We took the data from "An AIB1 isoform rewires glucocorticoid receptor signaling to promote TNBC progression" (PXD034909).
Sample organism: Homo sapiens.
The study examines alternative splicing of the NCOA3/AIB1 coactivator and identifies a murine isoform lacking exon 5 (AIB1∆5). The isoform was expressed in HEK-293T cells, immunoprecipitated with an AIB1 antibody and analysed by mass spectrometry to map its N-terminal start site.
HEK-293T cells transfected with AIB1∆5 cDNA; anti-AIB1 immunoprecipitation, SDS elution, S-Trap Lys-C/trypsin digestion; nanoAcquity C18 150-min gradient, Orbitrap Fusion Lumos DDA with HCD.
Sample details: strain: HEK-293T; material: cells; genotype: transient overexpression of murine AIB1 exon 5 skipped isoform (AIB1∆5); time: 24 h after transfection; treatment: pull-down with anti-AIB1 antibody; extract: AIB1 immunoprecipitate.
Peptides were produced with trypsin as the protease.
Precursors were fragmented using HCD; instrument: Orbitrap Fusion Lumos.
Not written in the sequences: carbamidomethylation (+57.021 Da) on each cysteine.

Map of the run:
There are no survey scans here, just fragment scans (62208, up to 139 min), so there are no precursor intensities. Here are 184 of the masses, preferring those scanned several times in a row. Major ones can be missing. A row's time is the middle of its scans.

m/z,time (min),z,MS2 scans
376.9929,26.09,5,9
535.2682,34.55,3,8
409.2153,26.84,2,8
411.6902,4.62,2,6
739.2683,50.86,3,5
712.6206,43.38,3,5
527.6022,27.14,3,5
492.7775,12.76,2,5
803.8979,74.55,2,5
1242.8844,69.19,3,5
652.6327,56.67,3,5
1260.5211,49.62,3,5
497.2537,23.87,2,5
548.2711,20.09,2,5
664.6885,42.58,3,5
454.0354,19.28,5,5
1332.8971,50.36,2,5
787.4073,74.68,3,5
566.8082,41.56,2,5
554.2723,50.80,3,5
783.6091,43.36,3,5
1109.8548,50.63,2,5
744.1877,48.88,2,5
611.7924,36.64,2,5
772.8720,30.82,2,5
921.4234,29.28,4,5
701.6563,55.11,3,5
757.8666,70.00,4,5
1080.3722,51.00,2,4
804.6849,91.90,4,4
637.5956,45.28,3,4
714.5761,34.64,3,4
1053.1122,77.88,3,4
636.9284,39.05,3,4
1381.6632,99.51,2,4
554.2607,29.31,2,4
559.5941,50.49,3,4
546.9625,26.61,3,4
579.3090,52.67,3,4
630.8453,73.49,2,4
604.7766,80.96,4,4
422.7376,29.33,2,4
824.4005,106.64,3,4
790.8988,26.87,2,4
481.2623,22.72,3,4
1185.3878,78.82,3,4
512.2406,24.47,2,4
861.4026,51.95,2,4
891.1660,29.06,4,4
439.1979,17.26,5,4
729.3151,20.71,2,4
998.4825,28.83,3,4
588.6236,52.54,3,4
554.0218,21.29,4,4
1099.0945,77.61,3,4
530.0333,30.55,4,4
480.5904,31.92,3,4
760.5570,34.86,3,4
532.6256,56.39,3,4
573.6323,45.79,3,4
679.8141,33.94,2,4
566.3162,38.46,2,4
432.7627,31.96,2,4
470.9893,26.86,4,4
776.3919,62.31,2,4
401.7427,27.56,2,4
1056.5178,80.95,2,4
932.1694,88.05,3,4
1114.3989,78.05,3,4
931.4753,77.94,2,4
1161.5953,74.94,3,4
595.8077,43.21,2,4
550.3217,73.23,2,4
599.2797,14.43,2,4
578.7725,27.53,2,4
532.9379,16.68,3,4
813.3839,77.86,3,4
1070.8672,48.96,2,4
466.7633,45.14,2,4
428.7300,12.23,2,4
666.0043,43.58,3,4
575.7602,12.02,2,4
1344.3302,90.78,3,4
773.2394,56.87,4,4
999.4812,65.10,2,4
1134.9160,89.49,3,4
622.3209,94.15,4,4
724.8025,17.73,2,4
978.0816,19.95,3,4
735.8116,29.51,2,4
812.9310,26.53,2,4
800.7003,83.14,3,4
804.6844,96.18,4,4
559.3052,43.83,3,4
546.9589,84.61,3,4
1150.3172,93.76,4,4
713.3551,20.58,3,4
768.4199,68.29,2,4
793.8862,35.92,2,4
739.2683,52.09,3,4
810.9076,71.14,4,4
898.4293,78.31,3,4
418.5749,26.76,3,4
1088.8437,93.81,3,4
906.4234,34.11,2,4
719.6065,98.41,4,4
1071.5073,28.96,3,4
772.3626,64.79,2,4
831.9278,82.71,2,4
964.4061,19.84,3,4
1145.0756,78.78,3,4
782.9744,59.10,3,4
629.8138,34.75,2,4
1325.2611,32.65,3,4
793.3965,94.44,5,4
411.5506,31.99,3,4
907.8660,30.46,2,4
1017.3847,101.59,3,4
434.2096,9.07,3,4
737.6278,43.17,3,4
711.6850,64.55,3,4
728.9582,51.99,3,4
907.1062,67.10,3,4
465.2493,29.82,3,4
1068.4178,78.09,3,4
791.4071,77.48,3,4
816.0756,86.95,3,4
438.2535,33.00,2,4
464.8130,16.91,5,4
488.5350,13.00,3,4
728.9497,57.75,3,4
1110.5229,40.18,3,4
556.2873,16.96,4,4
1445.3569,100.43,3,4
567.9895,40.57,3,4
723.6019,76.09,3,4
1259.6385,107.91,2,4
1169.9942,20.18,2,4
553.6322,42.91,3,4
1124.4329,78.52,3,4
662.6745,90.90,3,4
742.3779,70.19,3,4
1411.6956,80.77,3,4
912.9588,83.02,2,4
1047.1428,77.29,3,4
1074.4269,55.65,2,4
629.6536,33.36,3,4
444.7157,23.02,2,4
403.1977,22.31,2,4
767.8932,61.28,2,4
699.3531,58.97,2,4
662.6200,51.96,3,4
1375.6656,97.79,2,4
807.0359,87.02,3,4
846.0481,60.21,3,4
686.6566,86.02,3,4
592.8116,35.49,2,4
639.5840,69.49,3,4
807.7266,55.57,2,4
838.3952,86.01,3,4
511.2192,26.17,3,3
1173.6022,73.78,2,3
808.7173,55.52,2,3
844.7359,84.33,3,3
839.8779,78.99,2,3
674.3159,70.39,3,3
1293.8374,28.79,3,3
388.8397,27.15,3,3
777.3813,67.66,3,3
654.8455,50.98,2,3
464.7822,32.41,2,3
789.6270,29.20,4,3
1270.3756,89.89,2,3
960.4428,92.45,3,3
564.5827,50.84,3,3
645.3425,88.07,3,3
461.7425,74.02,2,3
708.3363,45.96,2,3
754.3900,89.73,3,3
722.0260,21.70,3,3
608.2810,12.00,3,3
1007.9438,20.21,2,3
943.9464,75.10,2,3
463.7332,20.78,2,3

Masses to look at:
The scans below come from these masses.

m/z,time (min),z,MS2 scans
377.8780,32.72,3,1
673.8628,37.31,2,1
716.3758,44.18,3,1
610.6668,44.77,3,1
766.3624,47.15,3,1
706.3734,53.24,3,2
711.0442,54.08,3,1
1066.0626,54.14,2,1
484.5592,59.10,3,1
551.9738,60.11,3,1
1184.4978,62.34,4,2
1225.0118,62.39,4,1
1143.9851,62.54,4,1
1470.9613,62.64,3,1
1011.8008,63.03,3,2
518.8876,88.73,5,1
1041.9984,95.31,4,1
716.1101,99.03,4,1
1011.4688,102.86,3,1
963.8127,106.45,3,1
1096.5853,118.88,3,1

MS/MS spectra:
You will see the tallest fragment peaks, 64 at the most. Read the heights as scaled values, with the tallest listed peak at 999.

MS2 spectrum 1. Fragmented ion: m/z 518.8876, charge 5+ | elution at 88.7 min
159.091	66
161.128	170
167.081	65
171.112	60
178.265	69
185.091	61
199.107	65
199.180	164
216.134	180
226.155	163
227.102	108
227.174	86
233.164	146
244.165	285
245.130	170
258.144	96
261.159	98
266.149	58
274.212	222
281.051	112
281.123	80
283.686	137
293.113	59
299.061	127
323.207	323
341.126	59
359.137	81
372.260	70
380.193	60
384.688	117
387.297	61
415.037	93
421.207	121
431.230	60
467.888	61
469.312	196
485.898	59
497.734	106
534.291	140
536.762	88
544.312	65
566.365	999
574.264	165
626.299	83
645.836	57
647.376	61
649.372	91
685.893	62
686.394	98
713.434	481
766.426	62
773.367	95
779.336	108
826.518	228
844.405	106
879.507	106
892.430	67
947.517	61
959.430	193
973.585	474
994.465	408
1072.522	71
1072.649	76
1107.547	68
Assigned peaks:
244.165 y2
372.260 y3
469.312 y4
566.365 y5
283.686 y5^2
713.434 y6
826.518 y7
973.585 y8
1072.649 y9
685.893 y13^2
216.134 b2
574.264 b5
384.688 b7^2
994.465 b9
497.734 b9^2
1107.547 b10
226.155 y2-18
199.107 b2-17
167.081 internal PS-18
171.112 internal LG
185.091 internal PS
199.180 internal LL-28
227.102 internal PE
227.174 internal LL
233.164 internal FI-28
245.130 internal FP
261.159 internal FI
323.207 internal PPK
341.126 internal PTC-18
359.137 internal PTC
421.207 internal PPPE
431.230 internal PSVF
534.291 internal PPPEL
544.312 internal PSVFI
647.376 internal PPPELL
686.394 y13^2 isotope
Call: SKPTCPPPELLGGPSVFIFPPKPK
Match confidence: very high, 99%
Lower-ranked matches: none

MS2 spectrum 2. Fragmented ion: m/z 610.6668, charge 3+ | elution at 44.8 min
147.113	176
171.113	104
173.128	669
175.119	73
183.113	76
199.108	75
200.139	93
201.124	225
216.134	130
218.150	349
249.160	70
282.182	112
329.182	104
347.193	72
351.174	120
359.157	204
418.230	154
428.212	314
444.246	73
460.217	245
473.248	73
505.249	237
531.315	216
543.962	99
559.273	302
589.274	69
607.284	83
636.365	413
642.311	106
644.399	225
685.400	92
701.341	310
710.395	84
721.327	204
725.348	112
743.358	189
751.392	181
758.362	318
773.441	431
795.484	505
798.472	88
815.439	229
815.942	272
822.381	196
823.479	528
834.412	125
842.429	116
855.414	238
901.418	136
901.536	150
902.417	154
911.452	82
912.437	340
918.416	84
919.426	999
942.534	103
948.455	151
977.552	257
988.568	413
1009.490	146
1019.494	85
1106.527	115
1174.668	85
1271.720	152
Assigned peaks: no assignments
Call: unidentified

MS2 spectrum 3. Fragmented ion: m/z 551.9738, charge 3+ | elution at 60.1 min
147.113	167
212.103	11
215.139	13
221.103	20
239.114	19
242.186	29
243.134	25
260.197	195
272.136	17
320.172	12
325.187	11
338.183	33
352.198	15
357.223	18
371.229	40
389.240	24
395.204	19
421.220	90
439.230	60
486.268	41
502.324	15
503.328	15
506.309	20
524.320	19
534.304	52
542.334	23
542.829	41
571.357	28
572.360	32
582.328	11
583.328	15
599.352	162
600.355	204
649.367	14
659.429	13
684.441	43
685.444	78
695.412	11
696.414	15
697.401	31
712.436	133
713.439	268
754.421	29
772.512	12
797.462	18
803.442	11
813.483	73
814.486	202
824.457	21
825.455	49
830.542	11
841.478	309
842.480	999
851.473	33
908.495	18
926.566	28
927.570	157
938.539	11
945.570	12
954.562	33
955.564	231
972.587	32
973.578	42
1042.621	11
Assigned peaks:
697.401 y6
754.421 y7
851.473 y8
908.495 y9
212.103 b3
325.187 b4
649.367 b8
803.442 b10
Call: PGGLLGPGPGPGPTLNPR
Match confidence: high, 90%
Lower-ranked matches: none

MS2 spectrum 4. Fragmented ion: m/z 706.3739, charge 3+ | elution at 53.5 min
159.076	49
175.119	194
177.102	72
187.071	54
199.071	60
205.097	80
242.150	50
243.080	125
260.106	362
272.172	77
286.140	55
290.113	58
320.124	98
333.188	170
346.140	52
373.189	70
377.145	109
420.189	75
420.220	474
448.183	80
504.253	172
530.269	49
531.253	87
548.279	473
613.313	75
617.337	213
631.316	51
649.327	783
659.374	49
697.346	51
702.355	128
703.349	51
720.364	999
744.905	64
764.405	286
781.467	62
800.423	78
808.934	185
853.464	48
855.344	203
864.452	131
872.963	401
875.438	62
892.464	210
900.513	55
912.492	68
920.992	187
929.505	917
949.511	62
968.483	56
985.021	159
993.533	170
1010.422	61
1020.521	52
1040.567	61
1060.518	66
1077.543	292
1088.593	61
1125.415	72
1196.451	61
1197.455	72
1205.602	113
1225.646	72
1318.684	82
Assigned peaks:
175.119 y1
504.253 y4
617.337 y5
764.405 y6
892.464 y7
1020.521 y8
1077.543 y9
1205.602 y10
1318.684 y11
744.905 y12^2
808.934 y13^2
872.963 y14^2
929.505 y15^2
993.533 y16^2
260.106 b2
373.189 b3
1040.567 b8
1225.646 b10
864.452 b14^2
875.438 y7-17
1060.518 y9-17
530.269 y9-18^2
800.423 y13-17^2
920.992 y15-17^2
985.021 y16-17^2
243.080 b2-17
242.150 internal QL
Call: MQLQQR(+14.02)LQGQQFLNQSR
Match confidence: high, 90%
Lower-ranked matches: none

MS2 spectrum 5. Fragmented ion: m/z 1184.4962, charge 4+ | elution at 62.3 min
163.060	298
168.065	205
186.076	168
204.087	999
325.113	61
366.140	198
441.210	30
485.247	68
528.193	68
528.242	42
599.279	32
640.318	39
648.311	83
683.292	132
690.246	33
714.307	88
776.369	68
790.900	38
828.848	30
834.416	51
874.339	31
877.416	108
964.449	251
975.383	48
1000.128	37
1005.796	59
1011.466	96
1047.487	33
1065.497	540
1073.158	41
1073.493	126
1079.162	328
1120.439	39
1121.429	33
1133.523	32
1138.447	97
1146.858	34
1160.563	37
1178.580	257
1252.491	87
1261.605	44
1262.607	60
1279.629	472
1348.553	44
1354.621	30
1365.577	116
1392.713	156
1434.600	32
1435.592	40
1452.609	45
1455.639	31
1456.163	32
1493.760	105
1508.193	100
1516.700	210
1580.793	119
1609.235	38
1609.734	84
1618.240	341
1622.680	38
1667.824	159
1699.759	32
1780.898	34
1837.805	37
Assigned peaks:
485.247 y4
648.311 y5
776.369 y6
877.416 y7
964.449 y8
1065.497 y9
1178.580 y10
1279.629 y11
640.318 y11^2
1392.713 y12
1493.760 y13
1580.793 y14
790.900 y14^2
1667.824 y15
834.416 y15^2
1780.898 y16
441.210 b4
528.242 b5
599.279 b6
714.307 b7
874.339 b8
975.383 b9
1138.447 b10
1252.491 b11
1365.577 b12
1452.609 b13
1047.487 y9-18
1160.563 y10-18
1262.607 y11-17
1120.439 b10-18
1121.429 b10-17
1348.553 b12-17
1434.600 b13-18
1435.592 b13-17
1622.680 b15-18
1837.805 b17-17
168.065 HexNAc-2H2O oxonium
186.076 HexNAc-H2O oxonium
204.087 HexNAc oxonium
366.140 HexHexNAc oxonium
528.193 Hex2HexNAc oxonium
1011.466 Y0^3
1079.162 Y1^3
1146.858 Y2^3
1516.700 Y0^2
1618.240 Y1^2
Call: TPQNSADCTYN(+1702.58)LSSTLTLTSTQYNSHK
Match confidence: high, 90%
Lower-ranked matches: none

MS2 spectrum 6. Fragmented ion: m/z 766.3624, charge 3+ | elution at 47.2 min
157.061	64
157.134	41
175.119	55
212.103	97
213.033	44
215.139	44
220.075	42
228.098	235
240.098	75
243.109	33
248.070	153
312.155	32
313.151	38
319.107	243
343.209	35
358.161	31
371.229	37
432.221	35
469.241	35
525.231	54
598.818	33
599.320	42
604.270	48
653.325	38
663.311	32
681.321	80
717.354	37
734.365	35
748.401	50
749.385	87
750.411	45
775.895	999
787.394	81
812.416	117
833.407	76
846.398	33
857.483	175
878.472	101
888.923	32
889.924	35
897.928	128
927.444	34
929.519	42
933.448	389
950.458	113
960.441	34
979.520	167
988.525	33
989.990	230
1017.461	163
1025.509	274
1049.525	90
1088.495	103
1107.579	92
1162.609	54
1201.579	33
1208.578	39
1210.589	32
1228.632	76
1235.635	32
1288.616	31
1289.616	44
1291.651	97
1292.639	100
Assigned peaks:
175.119 y1
343.209 y3
812.416 y7
927.444 y8
598.818 y10^2
775.895 y13^2
833.407 y14^2
897.928 y15^2
933.448 y16^2
989.990 y17^2
1025.509 y18^2
248.070 b2
319.107 b3
888.923 y15-18^2
1017.461 b18-18^2
220.075 a2
599.320 y10^2 isotope
Call: SCALAEDPQELRDGFQHPAR
Match confidence: very high, 99%
Lower-ranked matches: none

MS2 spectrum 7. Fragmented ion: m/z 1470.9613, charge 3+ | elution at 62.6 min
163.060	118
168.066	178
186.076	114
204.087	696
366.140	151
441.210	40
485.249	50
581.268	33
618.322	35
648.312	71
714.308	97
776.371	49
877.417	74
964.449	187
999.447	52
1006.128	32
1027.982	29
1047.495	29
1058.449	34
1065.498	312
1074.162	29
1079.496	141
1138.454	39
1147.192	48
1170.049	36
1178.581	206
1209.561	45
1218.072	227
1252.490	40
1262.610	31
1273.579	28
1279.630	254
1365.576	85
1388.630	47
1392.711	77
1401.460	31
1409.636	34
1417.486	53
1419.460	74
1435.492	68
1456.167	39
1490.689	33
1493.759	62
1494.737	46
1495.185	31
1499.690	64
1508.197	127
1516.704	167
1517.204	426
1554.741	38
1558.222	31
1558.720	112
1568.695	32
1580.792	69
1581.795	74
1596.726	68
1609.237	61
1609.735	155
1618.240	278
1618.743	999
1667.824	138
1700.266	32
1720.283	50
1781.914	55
Assigned peaks:
485.249 y4
648.312 y5
776.371 y6
877.417 y7
964.449 y8
1065.498 y9
1178.581 y10
1279.630 y11
1392.711 y12
1493.759 y13
1580.792 y14
1667.824 y15
441.210 b4
714.308 b7
1138.454 b10
1252.490 b11
1365.576 b12
1047.495 y9-18
1262.610 y11-17
581.268 b6-18
168.066 HexNAc-2H2O oxonium
186.076 HexNAc-H2O oxonium
204.087 HexNAc oxonium
366.140 HexHexNAc oxonium
1516.704 Y0^2
1618.240 Y1^2
1517.204 Y0^2 isotope
1581.795 y14 isotope
1618.743 Y1^2 isotope
Call: TPQNSADCTYN(+1378.48)LSSTLTLTSTQYNSHK
Match confidence: high, 90%
Lower-ranked matches: none

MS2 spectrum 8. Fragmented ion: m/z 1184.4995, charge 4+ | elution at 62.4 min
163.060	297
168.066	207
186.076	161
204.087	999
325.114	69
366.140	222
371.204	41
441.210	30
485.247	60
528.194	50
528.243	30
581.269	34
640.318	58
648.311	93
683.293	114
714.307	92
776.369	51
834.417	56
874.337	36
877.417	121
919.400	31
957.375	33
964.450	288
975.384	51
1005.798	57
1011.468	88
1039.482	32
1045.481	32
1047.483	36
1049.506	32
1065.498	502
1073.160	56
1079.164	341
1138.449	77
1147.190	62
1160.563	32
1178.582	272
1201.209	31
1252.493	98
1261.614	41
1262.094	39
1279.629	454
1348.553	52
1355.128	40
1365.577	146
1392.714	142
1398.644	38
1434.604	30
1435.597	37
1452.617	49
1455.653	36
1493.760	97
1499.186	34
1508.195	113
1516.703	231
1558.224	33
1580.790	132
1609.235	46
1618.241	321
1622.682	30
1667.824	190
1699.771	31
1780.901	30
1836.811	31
Assigned peaks:
371.204 y3
485.247 y4
648.311 y5
776.369 y6
877.417 y7
964.450 y8
1065.498 y9
1178.582 y10
1279.629 y11
640.318 y11^2
1392.714 y12
1493.760 y13
1580.790 y14
1667.824 y15
834.417 y15^2
1780.901 y16
441.210 b4
528.243 b5
714.307 b7
874.337 b8
975.384 b9
1138.449 b10
1252.493 b11
1365.577 b12
1452.617 b13
1047.483 y9-18
1160.563 y10-18
1261.614 y11-18
581.269 b6-18
957.375 b9-18
1348.553 b12-17
1434.604 b13-18
1622.682 b15-18
1836.811 b17-18
168.066 HexNAc-2H2O oxonium
186.076 HexNAc-H2O oxonium
204.087 HexNAc oxonium
366.140 HexHexNAc oxonium
528.194 Hex2HexNAc oxonium
1011.468 Y0^3
1079.164 Y1^3
1516.703 Y0^2
1618.241 Y1^2
1435.597 b13-18 isotope
Call: TPQNSADCTYN(+1702.58)LSSTLTLTSTQYNSHK
Match confidence: high, 90%
Lower-ranked matches: none

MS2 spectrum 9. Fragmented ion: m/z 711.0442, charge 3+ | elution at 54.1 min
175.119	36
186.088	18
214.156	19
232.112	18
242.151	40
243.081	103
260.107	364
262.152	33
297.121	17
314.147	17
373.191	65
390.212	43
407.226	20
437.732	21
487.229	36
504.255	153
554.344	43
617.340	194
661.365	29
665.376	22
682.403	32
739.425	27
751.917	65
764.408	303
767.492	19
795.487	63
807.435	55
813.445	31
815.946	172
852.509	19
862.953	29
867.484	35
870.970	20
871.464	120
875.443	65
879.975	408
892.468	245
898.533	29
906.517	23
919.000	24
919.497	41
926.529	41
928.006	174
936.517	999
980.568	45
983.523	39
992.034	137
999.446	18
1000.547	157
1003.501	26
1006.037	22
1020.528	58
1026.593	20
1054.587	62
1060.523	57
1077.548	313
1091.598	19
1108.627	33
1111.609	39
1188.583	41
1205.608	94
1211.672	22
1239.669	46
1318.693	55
Relative to scan 4, the neutral mass is about 14.01 Da heavier. The peaks in common include scan 4's y4, y5, y6, y7, y8, y9, y10 and y11. Shifted by that mass, divided by the ion's charge: scan 4's b8 to 1054.587, b10 to 1239.669, b14^2 to 871.464, y12^2 to 751.917, y13^2 to 815.946.
Assigned peaks:
175.119 y1
262.152 y2
390.212 y3
504.255 y4
617.340 y5
764.408 y6
892.468 y7
1020.528 y8
1077.548 y9
1205.608 y10
1318.693 y11
751.917 y12^2
815.946 y13^2
879.975 y14^2
936.517 y15^2
1000.547 y16^2
260.107 b2
373.191 b3
813.445 b6
407.226 b6^2
926.529 b7
1054.587 b8
1111.609 b9
1239.669 b10
871.464 b14^2
487.229 y4-17
875.443 y7-17
437.732 y7-18^2
1003.501 y8-17
1060.523 y9-17
1188.583 y10-17
807.435 y13-17^2
870.970 y14-18^2
928.006 y15-17^2
992.034 y16-17^2
243.081 b2-17
862.953 b14-17^2
232.112 a2
898.533 a7
1026.593 a8
1211.672 a10
186.088 internal QG
214.156 internal QL-28
242.151 internal QL
314.147 internal QGQ
554.344 internal LQQR(+28.03)
Call: MQLQQR(+28.03)LQGQQFLNQSR
Match confidence: high, 90%
Lower-ranked matches: none

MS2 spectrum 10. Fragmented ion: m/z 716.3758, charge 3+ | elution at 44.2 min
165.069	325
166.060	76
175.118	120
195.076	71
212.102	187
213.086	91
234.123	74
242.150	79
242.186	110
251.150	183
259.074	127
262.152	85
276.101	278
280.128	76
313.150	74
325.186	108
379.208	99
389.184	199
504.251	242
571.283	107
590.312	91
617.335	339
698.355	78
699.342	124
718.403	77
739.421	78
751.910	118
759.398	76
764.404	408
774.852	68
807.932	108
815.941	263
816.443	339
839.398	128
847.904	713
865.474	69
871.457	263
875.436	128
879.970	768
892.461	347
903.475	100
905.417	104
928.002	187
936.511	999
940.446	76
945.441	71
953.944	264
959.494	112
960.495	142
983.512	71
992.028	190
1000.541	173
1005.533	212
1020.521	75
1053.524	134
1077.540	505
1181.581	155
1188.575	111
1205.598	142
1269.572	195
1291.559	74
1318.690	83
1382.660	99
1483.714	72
Against scan 9, the neutral mass is about 15.99 Da heavier. Shared peaks include scan 9's y9, y10, y11, y12^2, y13^2, y14^2, y15^2 and y16^2. Shifted by that mass: scan 9's b2 to 276.101, b3 to 389.184.
Assigned peaks:
175.118 y1
262.152 y2
504.251 y4
617.335 y5
764.404 y6
892.461 y7
1020.521 y8
1077.540 y9
1205.598 y10
1318.690 y11
751.910 y12^2
815.941 y13^2
879.970 y14^2
936.511 y15^2
1000.541 y16^2
276.101 b2
389.184 b3
875.436 y7-17
1188.575 y10-17
871.457 y14-17^2
928.002 y15-17^2
992.028 y16-17^2
212.102 b2-64
259.074 b2-17
325.186 b3-64
242.150 internal QL
816.443 y13^2 isotope
Call: M(+15.99)QLQQR(+28.03)LQGQQFLNQSR
Match confidence: high, 90%
Lower-ranked matches: none

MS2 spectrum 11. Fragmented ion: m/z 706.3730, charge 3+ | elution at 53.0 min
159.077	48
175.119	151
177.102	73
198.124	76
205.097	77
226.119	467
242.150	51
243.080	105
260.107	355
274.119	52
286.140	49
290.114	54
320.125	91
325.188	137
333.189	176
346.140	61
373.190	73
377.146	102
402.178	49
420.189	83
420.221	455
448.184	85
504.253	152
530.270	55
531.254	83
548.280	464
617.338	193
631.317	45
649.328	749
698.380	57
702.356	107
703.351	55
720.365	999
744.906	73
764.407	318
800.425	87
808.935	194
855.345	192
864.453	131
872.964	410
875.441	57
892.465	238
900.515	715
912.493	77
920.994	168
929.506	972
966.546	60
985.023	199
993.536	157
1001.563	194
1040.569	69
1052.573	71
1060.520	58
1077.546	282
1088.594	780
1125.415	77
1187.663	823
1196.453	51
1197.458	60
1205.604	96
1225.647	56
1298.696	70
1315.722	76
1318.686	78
The same precursor as scan 4 and at about the same time. Recurring here: scan 4's y9, y10, y11, y12^2, y13^2, y14^2, y15^2 and y16^2.
Assigned peaks:
175.119 y1
504.253 y4
617.338 y5
764.407 y6
892.465 y7
1077.546 y9
1205.604 y10
1318.686 y11
744.906 y12^2
808.935 y13^2
872.964 y14^2
929.506 y15^2
993.536 y16^2
260.107 b2
373.190 b3
1040.569 b8
1225.647 b10
864.453 b14^2
875.441 y7-17
1060.520 y9-17
530.270 y9-18^2
800.425 y13-17^2
920.994 y15-17^2
985.023 y16-17^2
243.080 b2-17
Call: MQLQQR(+14.02)LQGQQFLNQSR
Match confidence: high, 90%
Lower-ranked matches: none

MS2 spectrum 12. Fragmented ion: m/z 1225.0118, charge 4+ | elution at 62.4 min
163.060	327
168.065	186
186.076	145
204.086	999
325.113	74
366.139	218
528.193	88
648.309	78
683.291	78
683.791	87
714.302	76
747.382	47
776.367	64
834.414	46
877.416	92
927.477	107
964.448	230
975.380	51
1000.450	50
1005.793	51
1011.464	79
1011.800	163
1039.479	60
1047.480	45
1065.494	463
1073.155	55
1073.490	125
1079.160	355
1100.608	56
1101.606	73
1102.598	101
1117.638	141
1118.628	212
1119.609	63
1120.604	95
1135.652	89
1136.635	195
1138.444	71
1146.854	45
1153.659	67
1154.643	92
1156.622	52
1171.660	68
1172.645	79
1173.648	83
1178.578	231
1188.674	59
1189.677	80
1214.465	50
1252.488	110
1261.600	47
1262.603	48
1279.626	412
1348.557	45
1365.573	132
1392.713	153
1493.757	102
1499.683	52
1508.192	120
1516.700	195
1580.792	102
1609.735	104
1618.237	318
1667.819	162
Assigned peaks:
648.309 y5
776.367 y6
877.416 y7
964.448 y8
1065.494 y9
1178.578 y10
1279.626 y11
1392.713 y12
1493.757 y13
747.382 y13^2
1580.792 y14
1667.819 y15
834.414 y15^2
714.302 b7
975.380 b9
1138.444 b10
1252.488 b11
1365.573 b12
1047.480 y9-18
1262.603 y11-17
1348.557 b12-17
168.065 HexNAc-2H2O oxonium
186.076 HexNAc-H2O oxonium
204.086 HexNAc oxonium
366.139 HexHexNAc oxonium
528.193 Hex2HexNAc oxonium
1011.464 Y0^3
1079.160 Y1^3
1146.854 Y2^3
1516.700 Y0^2
1618.237 Y1^2
1011.800 Y0^3 isotope
Call: TPQNSADCTYN(+1864.63)LSSTLTLTSTQYNSHK
Match confidence: high, 90%
Lower-ranked matches: none

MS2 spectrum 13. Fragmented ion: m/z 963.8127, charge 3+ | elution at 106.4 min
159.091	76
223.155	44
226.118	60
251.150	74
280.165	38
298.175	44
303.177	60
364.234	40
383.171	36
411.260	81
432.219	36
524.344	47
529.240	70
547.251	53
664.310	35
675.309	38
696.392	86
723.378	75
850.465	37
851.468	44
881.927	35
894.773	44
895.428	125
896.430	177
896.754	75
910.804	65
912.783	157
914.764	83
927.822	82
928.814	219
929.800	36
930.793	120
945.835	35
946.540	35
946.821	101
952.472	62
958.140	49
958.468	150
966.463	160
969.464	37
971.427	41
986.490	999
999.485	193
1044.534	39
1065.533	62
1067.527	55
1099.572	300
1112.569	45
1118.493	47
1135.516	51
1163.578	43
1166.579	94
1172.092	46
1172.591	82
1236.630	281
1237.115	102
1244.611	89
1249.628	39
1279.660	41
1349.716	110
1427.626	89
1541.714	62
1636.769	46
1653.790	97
Assigned peaks:
303.177 y2
432.219 y3
986.490 y8
1099.572 y9
1236.630 y10
1349.716 y11
1172.092 y19^2
547.251 b4
675.309 b5
1135.516 b9
1427.626 b11
1653.790 b13
952.472 b15^2
969.464 y8-17
1163.578 y19-17^2
529.240 b4-18
971.427 b8-17
1118.493 b9-17
1636.769 b13-17
958.140 precursor-17^3
223.155 internal LH-28
251.150 internal LH
364.234 internal ILH
958.468 precursor-17^3 isotope
1172.591 y19^2 isotope
Call: (+27.99)-FNKEQQNAFYEILHLPNLTEEQR
Match confidence: very low, 35%
Lower-ranked matches: anything else [moderate, 65%]

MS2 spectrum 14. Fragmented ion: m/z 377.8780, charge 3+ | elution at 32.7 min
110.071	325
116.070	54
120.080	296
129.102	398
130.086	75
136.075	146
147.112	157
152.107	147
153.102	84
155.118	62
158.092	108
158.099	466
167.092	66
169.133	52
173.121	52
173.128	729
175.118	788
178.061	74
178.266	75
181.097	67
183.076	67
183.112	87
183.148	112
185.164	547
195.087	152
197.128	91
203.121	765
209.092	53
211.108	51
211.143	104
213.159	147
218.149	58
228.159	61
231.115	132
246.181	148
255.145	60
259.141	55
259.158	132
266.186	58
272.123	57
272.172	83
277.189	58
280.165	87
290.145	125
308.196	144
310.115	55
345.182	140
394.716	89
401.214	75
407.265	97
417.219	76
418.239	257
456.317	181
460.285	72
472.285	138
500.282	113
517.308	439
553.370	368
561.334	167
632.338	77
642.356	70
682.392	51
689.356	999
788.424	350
Assigned peaks:
175.118 y1
290.145 y2
418.239 y3
517.308 y4
259.158 y4^2
632.338 y5
689.356 y6
345.182 y6^2
788.424 y7
394.716 y7^2
231.115 b2
158.092 y1-17
401.214 y3-17
203.121 a2
185.164 internal VL-28
213.159 internal VL
272.123 internal VGD
Call: MVLVGDVKDR
Match confidence: very high, 99%
Lower-ranked matches: none

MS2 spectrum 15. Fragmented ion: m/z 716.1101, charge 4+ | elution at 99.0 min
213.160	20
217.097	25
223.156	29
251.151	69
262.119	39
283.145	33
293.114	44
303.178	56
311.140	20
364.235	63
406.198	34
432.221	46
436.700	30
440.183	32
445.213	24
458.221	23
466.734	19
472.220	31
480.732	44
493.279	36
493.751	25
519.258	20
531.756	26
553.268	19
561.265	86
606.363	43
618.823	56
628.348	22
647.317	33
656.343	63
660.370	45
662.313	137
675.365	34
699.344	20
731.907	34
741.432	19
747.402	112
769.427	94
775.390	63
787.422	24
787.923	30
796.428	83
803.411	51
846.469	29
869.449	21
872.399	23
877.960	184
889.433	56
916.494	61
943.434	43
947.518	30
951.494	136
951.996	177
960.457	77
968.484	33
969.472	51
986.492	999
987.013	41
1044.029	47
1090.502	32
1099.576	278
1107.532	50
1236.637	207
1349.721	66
Assigned peaks:
303.178 y2
432.221 y3
561.265 y4
662.313 y5
775.390 y6
986.492 y8
493.751 y8^2
1099.576 y9
1236.637 y10
618.823 y10^2
1349.721 y11
675.365 y11^2
731.907 y12^2
796.428 y13^2
877.960 y14^2
951.494 y15^2
262.119 b2
519.258 b4
647.317 b5
445.213 b7^2
960.457 b8
480.732 b8^2
1107.532 b9
1044.029 b17^2
968.484 y8-18
969.472 y8-17
787.422 y13-18^2
869.449 y14-17^2
872.399 b7-17
436.700 b7-17^2
943.434 b8-17
472.220 b8-17^2
1090.502 b9-17
223.156 internal LH-28
251.151 internal LH
283.145 internal FY-28
293.114 internal YE
311.140 internal FY
364.235 internal ILH
406.198 internal YEI
440.183 internal FYE
493.279 internal EILH
553.268 internal FYEI
787.923 y13-18^2 isotope
951.996 y15^2 isotope
Call: FNKEQQNAFYEILHLPNLTEEQR
Match confidence: very high, 99%
Lower-ranked matches: none

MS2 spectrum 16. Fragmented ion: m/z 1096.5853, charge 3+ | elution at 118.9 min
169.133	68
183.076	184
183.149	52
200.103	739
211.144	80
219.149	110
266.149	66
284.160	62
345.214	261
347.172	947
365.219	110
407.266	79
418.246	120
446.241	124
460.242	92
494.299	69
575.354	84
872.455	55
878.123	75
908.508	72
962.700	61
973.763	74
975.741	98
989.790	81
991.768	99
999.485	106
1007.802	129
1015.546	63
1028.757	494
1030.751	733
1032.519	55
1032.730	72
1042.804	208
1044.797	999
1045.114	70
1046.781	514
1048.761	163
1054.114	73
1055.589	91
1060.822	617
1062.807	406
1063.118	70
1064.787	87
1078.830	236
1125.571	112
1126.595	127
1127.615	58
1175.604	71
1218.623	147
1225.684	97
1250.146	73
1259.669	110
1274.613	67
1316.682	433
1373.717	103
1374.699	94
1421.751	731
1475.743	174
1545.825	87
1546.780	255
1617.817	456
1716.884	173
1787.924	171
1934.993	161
Assigned peaks:
345.214 y3
460.242 y4
1259.669 y11
1374.699 y12
1475.743 y13
1546.780 y14
1617.817 y15
1716.884 y16
1787.924 y17
1934.993 y18
1032.519 y19^2
1125.571 y21^2
1218.623 y23^2
1316.682 y25^2
1421.751 y27^2
200.103 b2
347.172 b3
446.241 b4
183.076 b2-17
418.246 a4
183.149 internal PL-28
211.144 internal PL
266.149 internal PVS-18
284.160 internal PVS
407.266 internal VPLP
494.299 internal PLPVS
Call: AQFVPLPVSVSVEFAVAATDCIAKEVVDPTK
Match confidence: high, 90%
Lower-ranked matches: none

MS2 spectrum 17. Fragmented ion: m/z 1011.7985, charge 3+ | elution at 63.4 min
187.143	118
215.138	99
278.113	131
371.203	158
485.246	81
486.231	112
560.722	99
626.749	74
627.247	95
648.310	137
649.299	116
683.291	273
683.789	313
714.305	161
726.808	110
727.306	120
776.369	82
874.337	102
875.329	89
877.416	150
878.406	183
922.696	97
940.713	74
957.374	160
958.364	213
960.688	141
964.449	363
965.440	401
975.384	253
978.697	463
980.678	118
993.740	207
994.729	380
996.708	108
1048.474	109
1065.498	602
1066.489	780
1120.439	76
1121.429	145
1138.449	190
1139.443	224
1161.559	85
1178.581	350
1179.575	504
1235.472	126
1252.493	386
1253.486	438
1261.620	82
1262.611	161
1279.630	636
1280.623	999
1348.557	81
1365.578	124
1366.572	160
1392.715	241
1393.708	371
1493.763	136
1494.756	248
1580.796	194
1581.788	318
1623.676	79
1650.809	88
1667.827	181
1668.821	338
Assigned peaks:
371.203 y3
486.231 y4
649.299 y5
878.406 y7
965.440 y8
1066.489 y9
1179.575 y10
1280.623 y11
1393.708 y12
1494.756 y13
1581.788 y14
1668.821 y15
714.305 b7
874.337 b8
975.384 b9
1138.449 b10
1252.493 b11
1365.578 b12
1048.474 y9-18
1161.559 y10-18
1262.611 y11-18
1650.809 y15-18
957.374 b9-18
958.364 b9-17
1120.439 b10-18
1121.429 b10-17
1235.472 b11-17
1348.557 b12-17
1623.676 b15-17
187.143 internal TL-28
215.138 internal TL
278.113 internal YN
1139.443 b10 isotope
1253.486 b11 isotope
1366.572 b12 isotope
Call: TPQNSADCTYNLSSTLTLTSTQYN(+0.98)SHK
Match confidence: moderate, 65%
Lower-ranked matches: TPQNSADCTYNLSSTLTLTSTQ(+0.98)YNSHK [very low, 10%]; PTQNSADCTYNLSSTLTLTSTQYN(+0.98)SHK [very low, 10%]; anything else [very low, 15%]

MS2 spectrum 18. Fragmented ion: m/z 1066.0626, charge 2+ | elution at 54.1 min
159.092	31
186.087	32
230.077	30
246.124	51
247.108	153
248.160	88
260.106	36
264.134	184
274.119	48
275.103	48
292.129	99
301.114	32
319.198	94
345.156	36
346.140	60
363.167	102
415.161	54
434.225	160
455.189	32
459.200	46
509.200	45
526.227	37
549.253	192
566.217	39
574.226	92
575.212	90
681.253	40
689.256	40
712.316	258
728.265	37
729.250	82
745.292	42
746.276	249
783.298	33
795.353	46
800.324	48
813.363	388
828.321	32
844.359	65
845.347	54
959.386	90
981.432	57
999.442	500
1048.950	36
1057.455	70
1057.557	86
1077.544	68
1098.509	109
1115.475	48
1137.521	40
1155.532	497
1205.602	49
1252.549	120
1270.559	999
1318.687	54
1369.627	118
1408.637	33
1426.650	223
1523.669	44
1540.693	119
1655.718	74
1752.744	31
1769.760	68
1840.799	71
Assigned peaks:
1077.544 y9
1205.602 y10
1318.687 y11
260.106 b2
1057.557 precursor-17^2
Call: MQLQQR(+28.03)LQGQQFLNQSR
Match confidence: very low, 35%
Lower-ranked matches: anything else [moderate, 65%]

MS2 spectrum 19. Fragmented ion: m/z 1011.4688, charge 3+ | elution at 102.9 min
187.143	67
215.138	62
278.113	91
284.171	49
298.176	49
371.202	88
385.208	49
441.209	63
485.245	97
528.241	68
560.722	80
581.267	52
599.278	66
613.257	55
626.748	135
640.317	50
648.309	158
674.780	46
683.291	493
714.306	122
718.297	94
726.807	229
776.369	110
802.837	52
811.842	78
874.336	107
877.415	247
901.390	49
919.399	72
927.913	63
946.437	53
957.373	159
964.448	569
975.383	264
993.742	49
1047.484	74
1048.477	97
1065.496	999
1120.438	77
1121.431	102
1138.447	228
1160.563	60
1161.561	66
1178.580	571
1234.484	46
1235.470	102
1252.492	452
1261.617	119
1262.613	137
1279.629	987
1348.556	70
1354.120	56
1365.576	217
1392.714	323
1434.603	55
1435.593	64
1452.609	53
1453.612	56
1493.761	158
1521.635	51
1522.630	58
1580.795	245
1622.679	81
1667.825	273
Assigned peaks:
284.171 y2
371.202 y3
485.245 y4
648.309 y5
776.369 y6
877.415 y7
964.448 y8
1065.496 y9
1178.580 y10
1279.629 y11
640.317 y11^2
1392.714 y12
1493.761 y13
1580.795 y14
1667.825 y15
441.209 b4
528.241 b5
599.278 b6
714.306 b7
874.336 b8
975.383 b9
1138.447 b10
1252.492 b11
1365.576 b12
1452.609 b13
946.437 y8-18
1047.484 y9-18
1048.477 y9-17
1160.563 y10-18
1161.561 y10-17
1261.617 y11-18
581.267 b6-18
957.373 b9-18
1120.438 b10-18
1121.431 b10-17
1234.484 b11-18
1235.470 b11-17
1348.556 b12-17
1434.603 b13-18
1521.635 b14-18
1622.679 b15-18
187.143 internal TL-28
215.138 internal TL
278.113 internal YN
1262.613 y11-18 isotope
1453.612 b13 isotope
1522.630 b14-18 isotope
Call: PTQNSADCTYNLSSTLTLTSTQYNSHK
Match confidence: low, 60%
Lower-ranked matches: TPQNSADCTYNLSSTLTLTSTQYNSHK [very low, 15%]; anything else [very low, 25%]
These differ by one swap of neighbours.

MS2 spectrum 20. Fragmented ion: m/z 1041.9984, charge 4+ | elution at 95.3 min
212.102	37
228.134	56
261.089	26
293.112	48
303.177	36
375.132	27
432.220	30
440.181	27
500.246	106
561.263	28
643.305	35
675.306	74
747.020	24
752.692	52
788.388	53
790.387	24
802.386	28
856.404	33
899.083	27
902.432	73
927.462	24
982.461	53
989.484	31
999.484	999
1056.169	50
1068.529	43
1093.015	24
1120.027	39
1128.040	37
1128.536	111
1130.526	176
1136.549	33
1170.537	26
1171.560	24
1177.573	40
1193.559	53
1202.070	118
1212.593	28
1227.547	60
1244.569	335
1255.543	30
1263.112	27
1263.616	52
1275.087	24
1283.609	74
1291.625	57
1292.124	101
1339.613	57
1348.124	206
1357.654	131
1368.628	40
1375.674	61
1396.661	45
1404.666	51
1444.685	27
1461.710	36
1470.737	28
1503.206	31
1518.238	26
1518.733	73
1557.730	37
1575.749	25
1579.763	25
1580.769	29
Assigned peaks:
303.177 y2
432.220 y3
561.263 y4
675.306 y5
788.388 y6
902.432 y7
999.484 y8
500.246 y8^2
1130.526 y9
1244.569 y10
1357.654 y11
1470.737 y12
228.134 b2
643.305 b6
1068.529 b10
1557.730 b14
1093.015 b19^2
1128.536 b20^2
752.692 b20^3
1202.070 b21^2
1283.609 b22^2
1348.124 b23^2
899.083 b23^3
1404.666 b24^2
1518.238 b26^2
1056.169 b27^3
982.461 y8-17
1227.547 y10-17
1120.027 b20-17^2
1193.559 b21-17^2
1275.087 b22-17^2
1339.613 b23-17^2
212.102 internal PN
293.112 internal YE
440.181 internal FYE
1518.733 b26^2 isotope
Call: LNESQAPK(+14.02)ADNNFNKEQQNAFYEILNMPNLNEEQR
Match confidence: low, 55%
Lower-ranked matches: LNESQAPKAD(+14.02)NNFNKEQQNAFYEILNMPNLNEEQR [very low, 30%]; anything else [very low, 15%]
Localization is not certain.

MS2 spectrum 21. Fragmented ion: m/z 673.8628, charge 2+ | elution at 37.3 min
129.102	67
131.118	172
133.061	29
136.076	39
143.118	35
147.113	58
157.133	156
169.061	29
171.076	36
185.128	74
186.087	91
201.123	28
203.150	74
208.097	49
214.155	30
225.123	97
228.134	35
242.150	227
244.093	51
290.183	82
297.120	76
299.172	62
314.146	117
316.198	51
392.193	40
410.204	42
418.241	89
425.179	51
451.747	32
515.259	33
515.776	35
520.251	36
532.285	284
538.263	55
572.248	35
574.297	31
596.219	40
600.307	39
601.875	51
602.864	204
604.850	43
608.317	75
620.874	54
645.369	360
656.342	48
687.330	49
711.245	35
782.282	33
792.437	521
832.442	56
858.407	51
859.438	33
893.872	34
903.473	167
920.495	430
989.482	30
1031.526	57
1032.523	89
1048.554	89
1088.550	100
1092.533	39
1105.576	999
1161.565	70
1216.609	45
Assigned peaks:
203.150 y1
290.183 y2
418.241 y3
532.285 y4
645.369 y5
792.437 y6
920.495 y7
1048.554 y8
1105.576 y9
242.150 b2
299.172 b3
515.259 y4-17
903.473 y7-17
451.747 y7-18^2
1031.526 y8-17
515.776 y8-18^2
1088.550 y9-17
1216.609 y10-17
608.317 y10-18^2
225.123 b2-17
410.204 b4-17
538.263 b5-17
214.155 a2
186.087 internal QG
228.134 internal LN
314.146 internal QGQ
Call: LQGQQFLNQSR(+28.03)
Match confidence: high, 90%
Lower-ranked matches: none

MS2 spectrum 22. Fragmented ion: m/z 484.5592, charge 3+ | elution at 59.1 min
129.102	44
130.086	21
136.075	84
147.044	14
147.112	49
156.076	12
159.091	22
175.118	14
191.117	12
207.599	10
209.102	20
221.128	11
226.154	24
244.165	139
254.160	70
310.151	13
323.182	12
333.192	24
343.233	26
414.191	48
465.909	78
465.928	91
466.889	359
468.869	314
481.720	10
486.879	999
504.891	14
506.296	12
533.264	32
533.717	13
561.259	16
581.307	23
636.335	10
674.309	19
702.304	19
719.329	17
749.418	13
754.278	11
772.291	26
Assigned peaks:
147.112 y1
333.192 y2
581.307 y4
209.102 b2
310.151 b3
772.291 b7
129.102 y1-18
130.086 y1-17
754.278 b7-18
159.091 Imm-W
Call: AHTMTDDVTFWK
Match confidence: high, 90%
Lower-ranked matches: none

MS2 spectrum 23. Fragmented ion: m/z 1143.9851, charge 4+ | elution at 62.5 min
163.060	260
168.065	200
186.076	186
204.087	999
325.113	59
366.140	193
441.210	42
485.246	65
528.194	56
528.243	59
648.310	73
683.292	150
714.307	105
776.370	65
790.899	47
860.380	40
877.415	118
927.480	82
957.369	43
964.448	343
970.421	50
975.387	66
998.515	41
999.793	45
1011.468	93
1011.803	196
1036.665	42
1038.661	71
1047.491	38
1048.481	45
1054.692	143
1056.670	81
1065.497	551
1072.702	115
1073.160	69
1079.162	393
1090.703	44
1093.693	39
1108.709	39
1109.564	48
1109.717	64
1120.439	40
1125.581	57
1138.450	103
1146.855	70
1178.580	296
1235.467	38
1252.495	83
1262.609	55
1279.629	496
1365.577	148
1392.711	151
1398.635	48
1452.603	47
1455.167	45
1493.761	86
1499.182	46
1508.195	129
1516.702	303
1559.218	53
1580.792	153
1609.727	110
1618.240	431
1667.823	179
Assigned peaks:
485.246 y4
648.310 y5
776.370 y6
877.415 y7
964.448 y8
1065.497 y9
1178.580 y10
1279.629 y11
1392.711 y12
1493.761 y13
1580.792 y14
790.899 y14^2
1667.823 y15
441.210 b4
528.243 b5
714.307 b7
975.387 b9
1138.450 b10
1252.495 b11
1365.577 b12
1452.603 b13
1047.491 y9-18
1262.609 y11-17
957.369 b9-18
1120.439 b10-18
1235.467 b11-17
168.065 HexNAc-2H2O oxonium
186.076 HexNAc-H2O oxonium
204.087 HexNAc oxonium
366.140 HexHexNAc oxonium
528.194 Hex2HexNAc oxonium
1011.468 Y0^3
1079.162 Y1^3
1146.855 Y2^3
1516.702 Y0^2
1618.240 Y1^2
1011.803 Y0^3 isotope
Call: TPQNSADCTYN(+1540.53)LSSTLTLTSTQYNSHK
Match confidence: high, 90%
Lower-ranked matches: none

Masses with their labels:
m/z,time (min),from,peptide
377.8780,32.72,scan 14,MVLVGDVKDR
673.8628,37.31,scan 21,LQGQQFLNQSR(+28.03)
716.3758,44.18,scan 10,M(+15.99)QLQQR(+28.03)LQGQQFLNQSR
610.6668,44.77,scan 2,unassigned
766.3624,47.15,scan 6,SCALAEDPQELRDGFQHPAR
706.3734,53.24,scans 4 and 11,MQLQQR(+14.02)LQGQQFLNQSR
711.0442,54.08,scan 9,MQLQQR(+28.03)LQGQQFLNQSR
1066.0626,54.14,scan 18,MQLQQR(+28.03)LQGQQFLNQSR (only a guess)
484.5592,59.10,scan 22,AHTMTDDVTFWK
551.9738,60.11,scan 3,PGGLLGPGPGPGPTLNPR
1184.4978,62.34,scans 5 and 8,TPQNSADCTYN(+1702.58)LSSTLTLTSTQYNSHK
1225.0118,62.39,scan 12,TPQNSADCTYN(+1864.63)LSSTLTLTSTQYNSHK
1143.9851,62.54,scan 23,TPQNSADCTYN(+1540.53)LSSTLTLTSTQYNSHK
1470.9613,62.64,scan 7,TPQNSADCTYN(+1378.48)LSSTLTLTSTQYNSHK
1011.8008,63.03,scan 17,TPQNSADCTYNLSSTLTLTSTQYN(+0.98)SHK (uncertain)
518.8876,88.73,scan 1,SKPTCPPPELLGGPSVFIFPPKPK
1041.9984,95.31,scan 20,LNESQAPK(+14.02)ADNNFNKEQQNAFYEILNMPNLNEEQR (site uncertain)
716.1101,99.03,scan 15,FNKEQQNAFYEILHLPNLTEEQR
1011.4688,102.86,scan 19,PTQNSADCTYNLSSTLTLTSTQYNSHK (uncertain)
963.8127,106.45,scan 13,(+27.99)-FNKEQQNAFYEILHLPNLTEEQR (only a guess)
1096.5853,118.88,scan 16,AQFVPLPVSVSVEFAVAATDCIAKEVVDPTK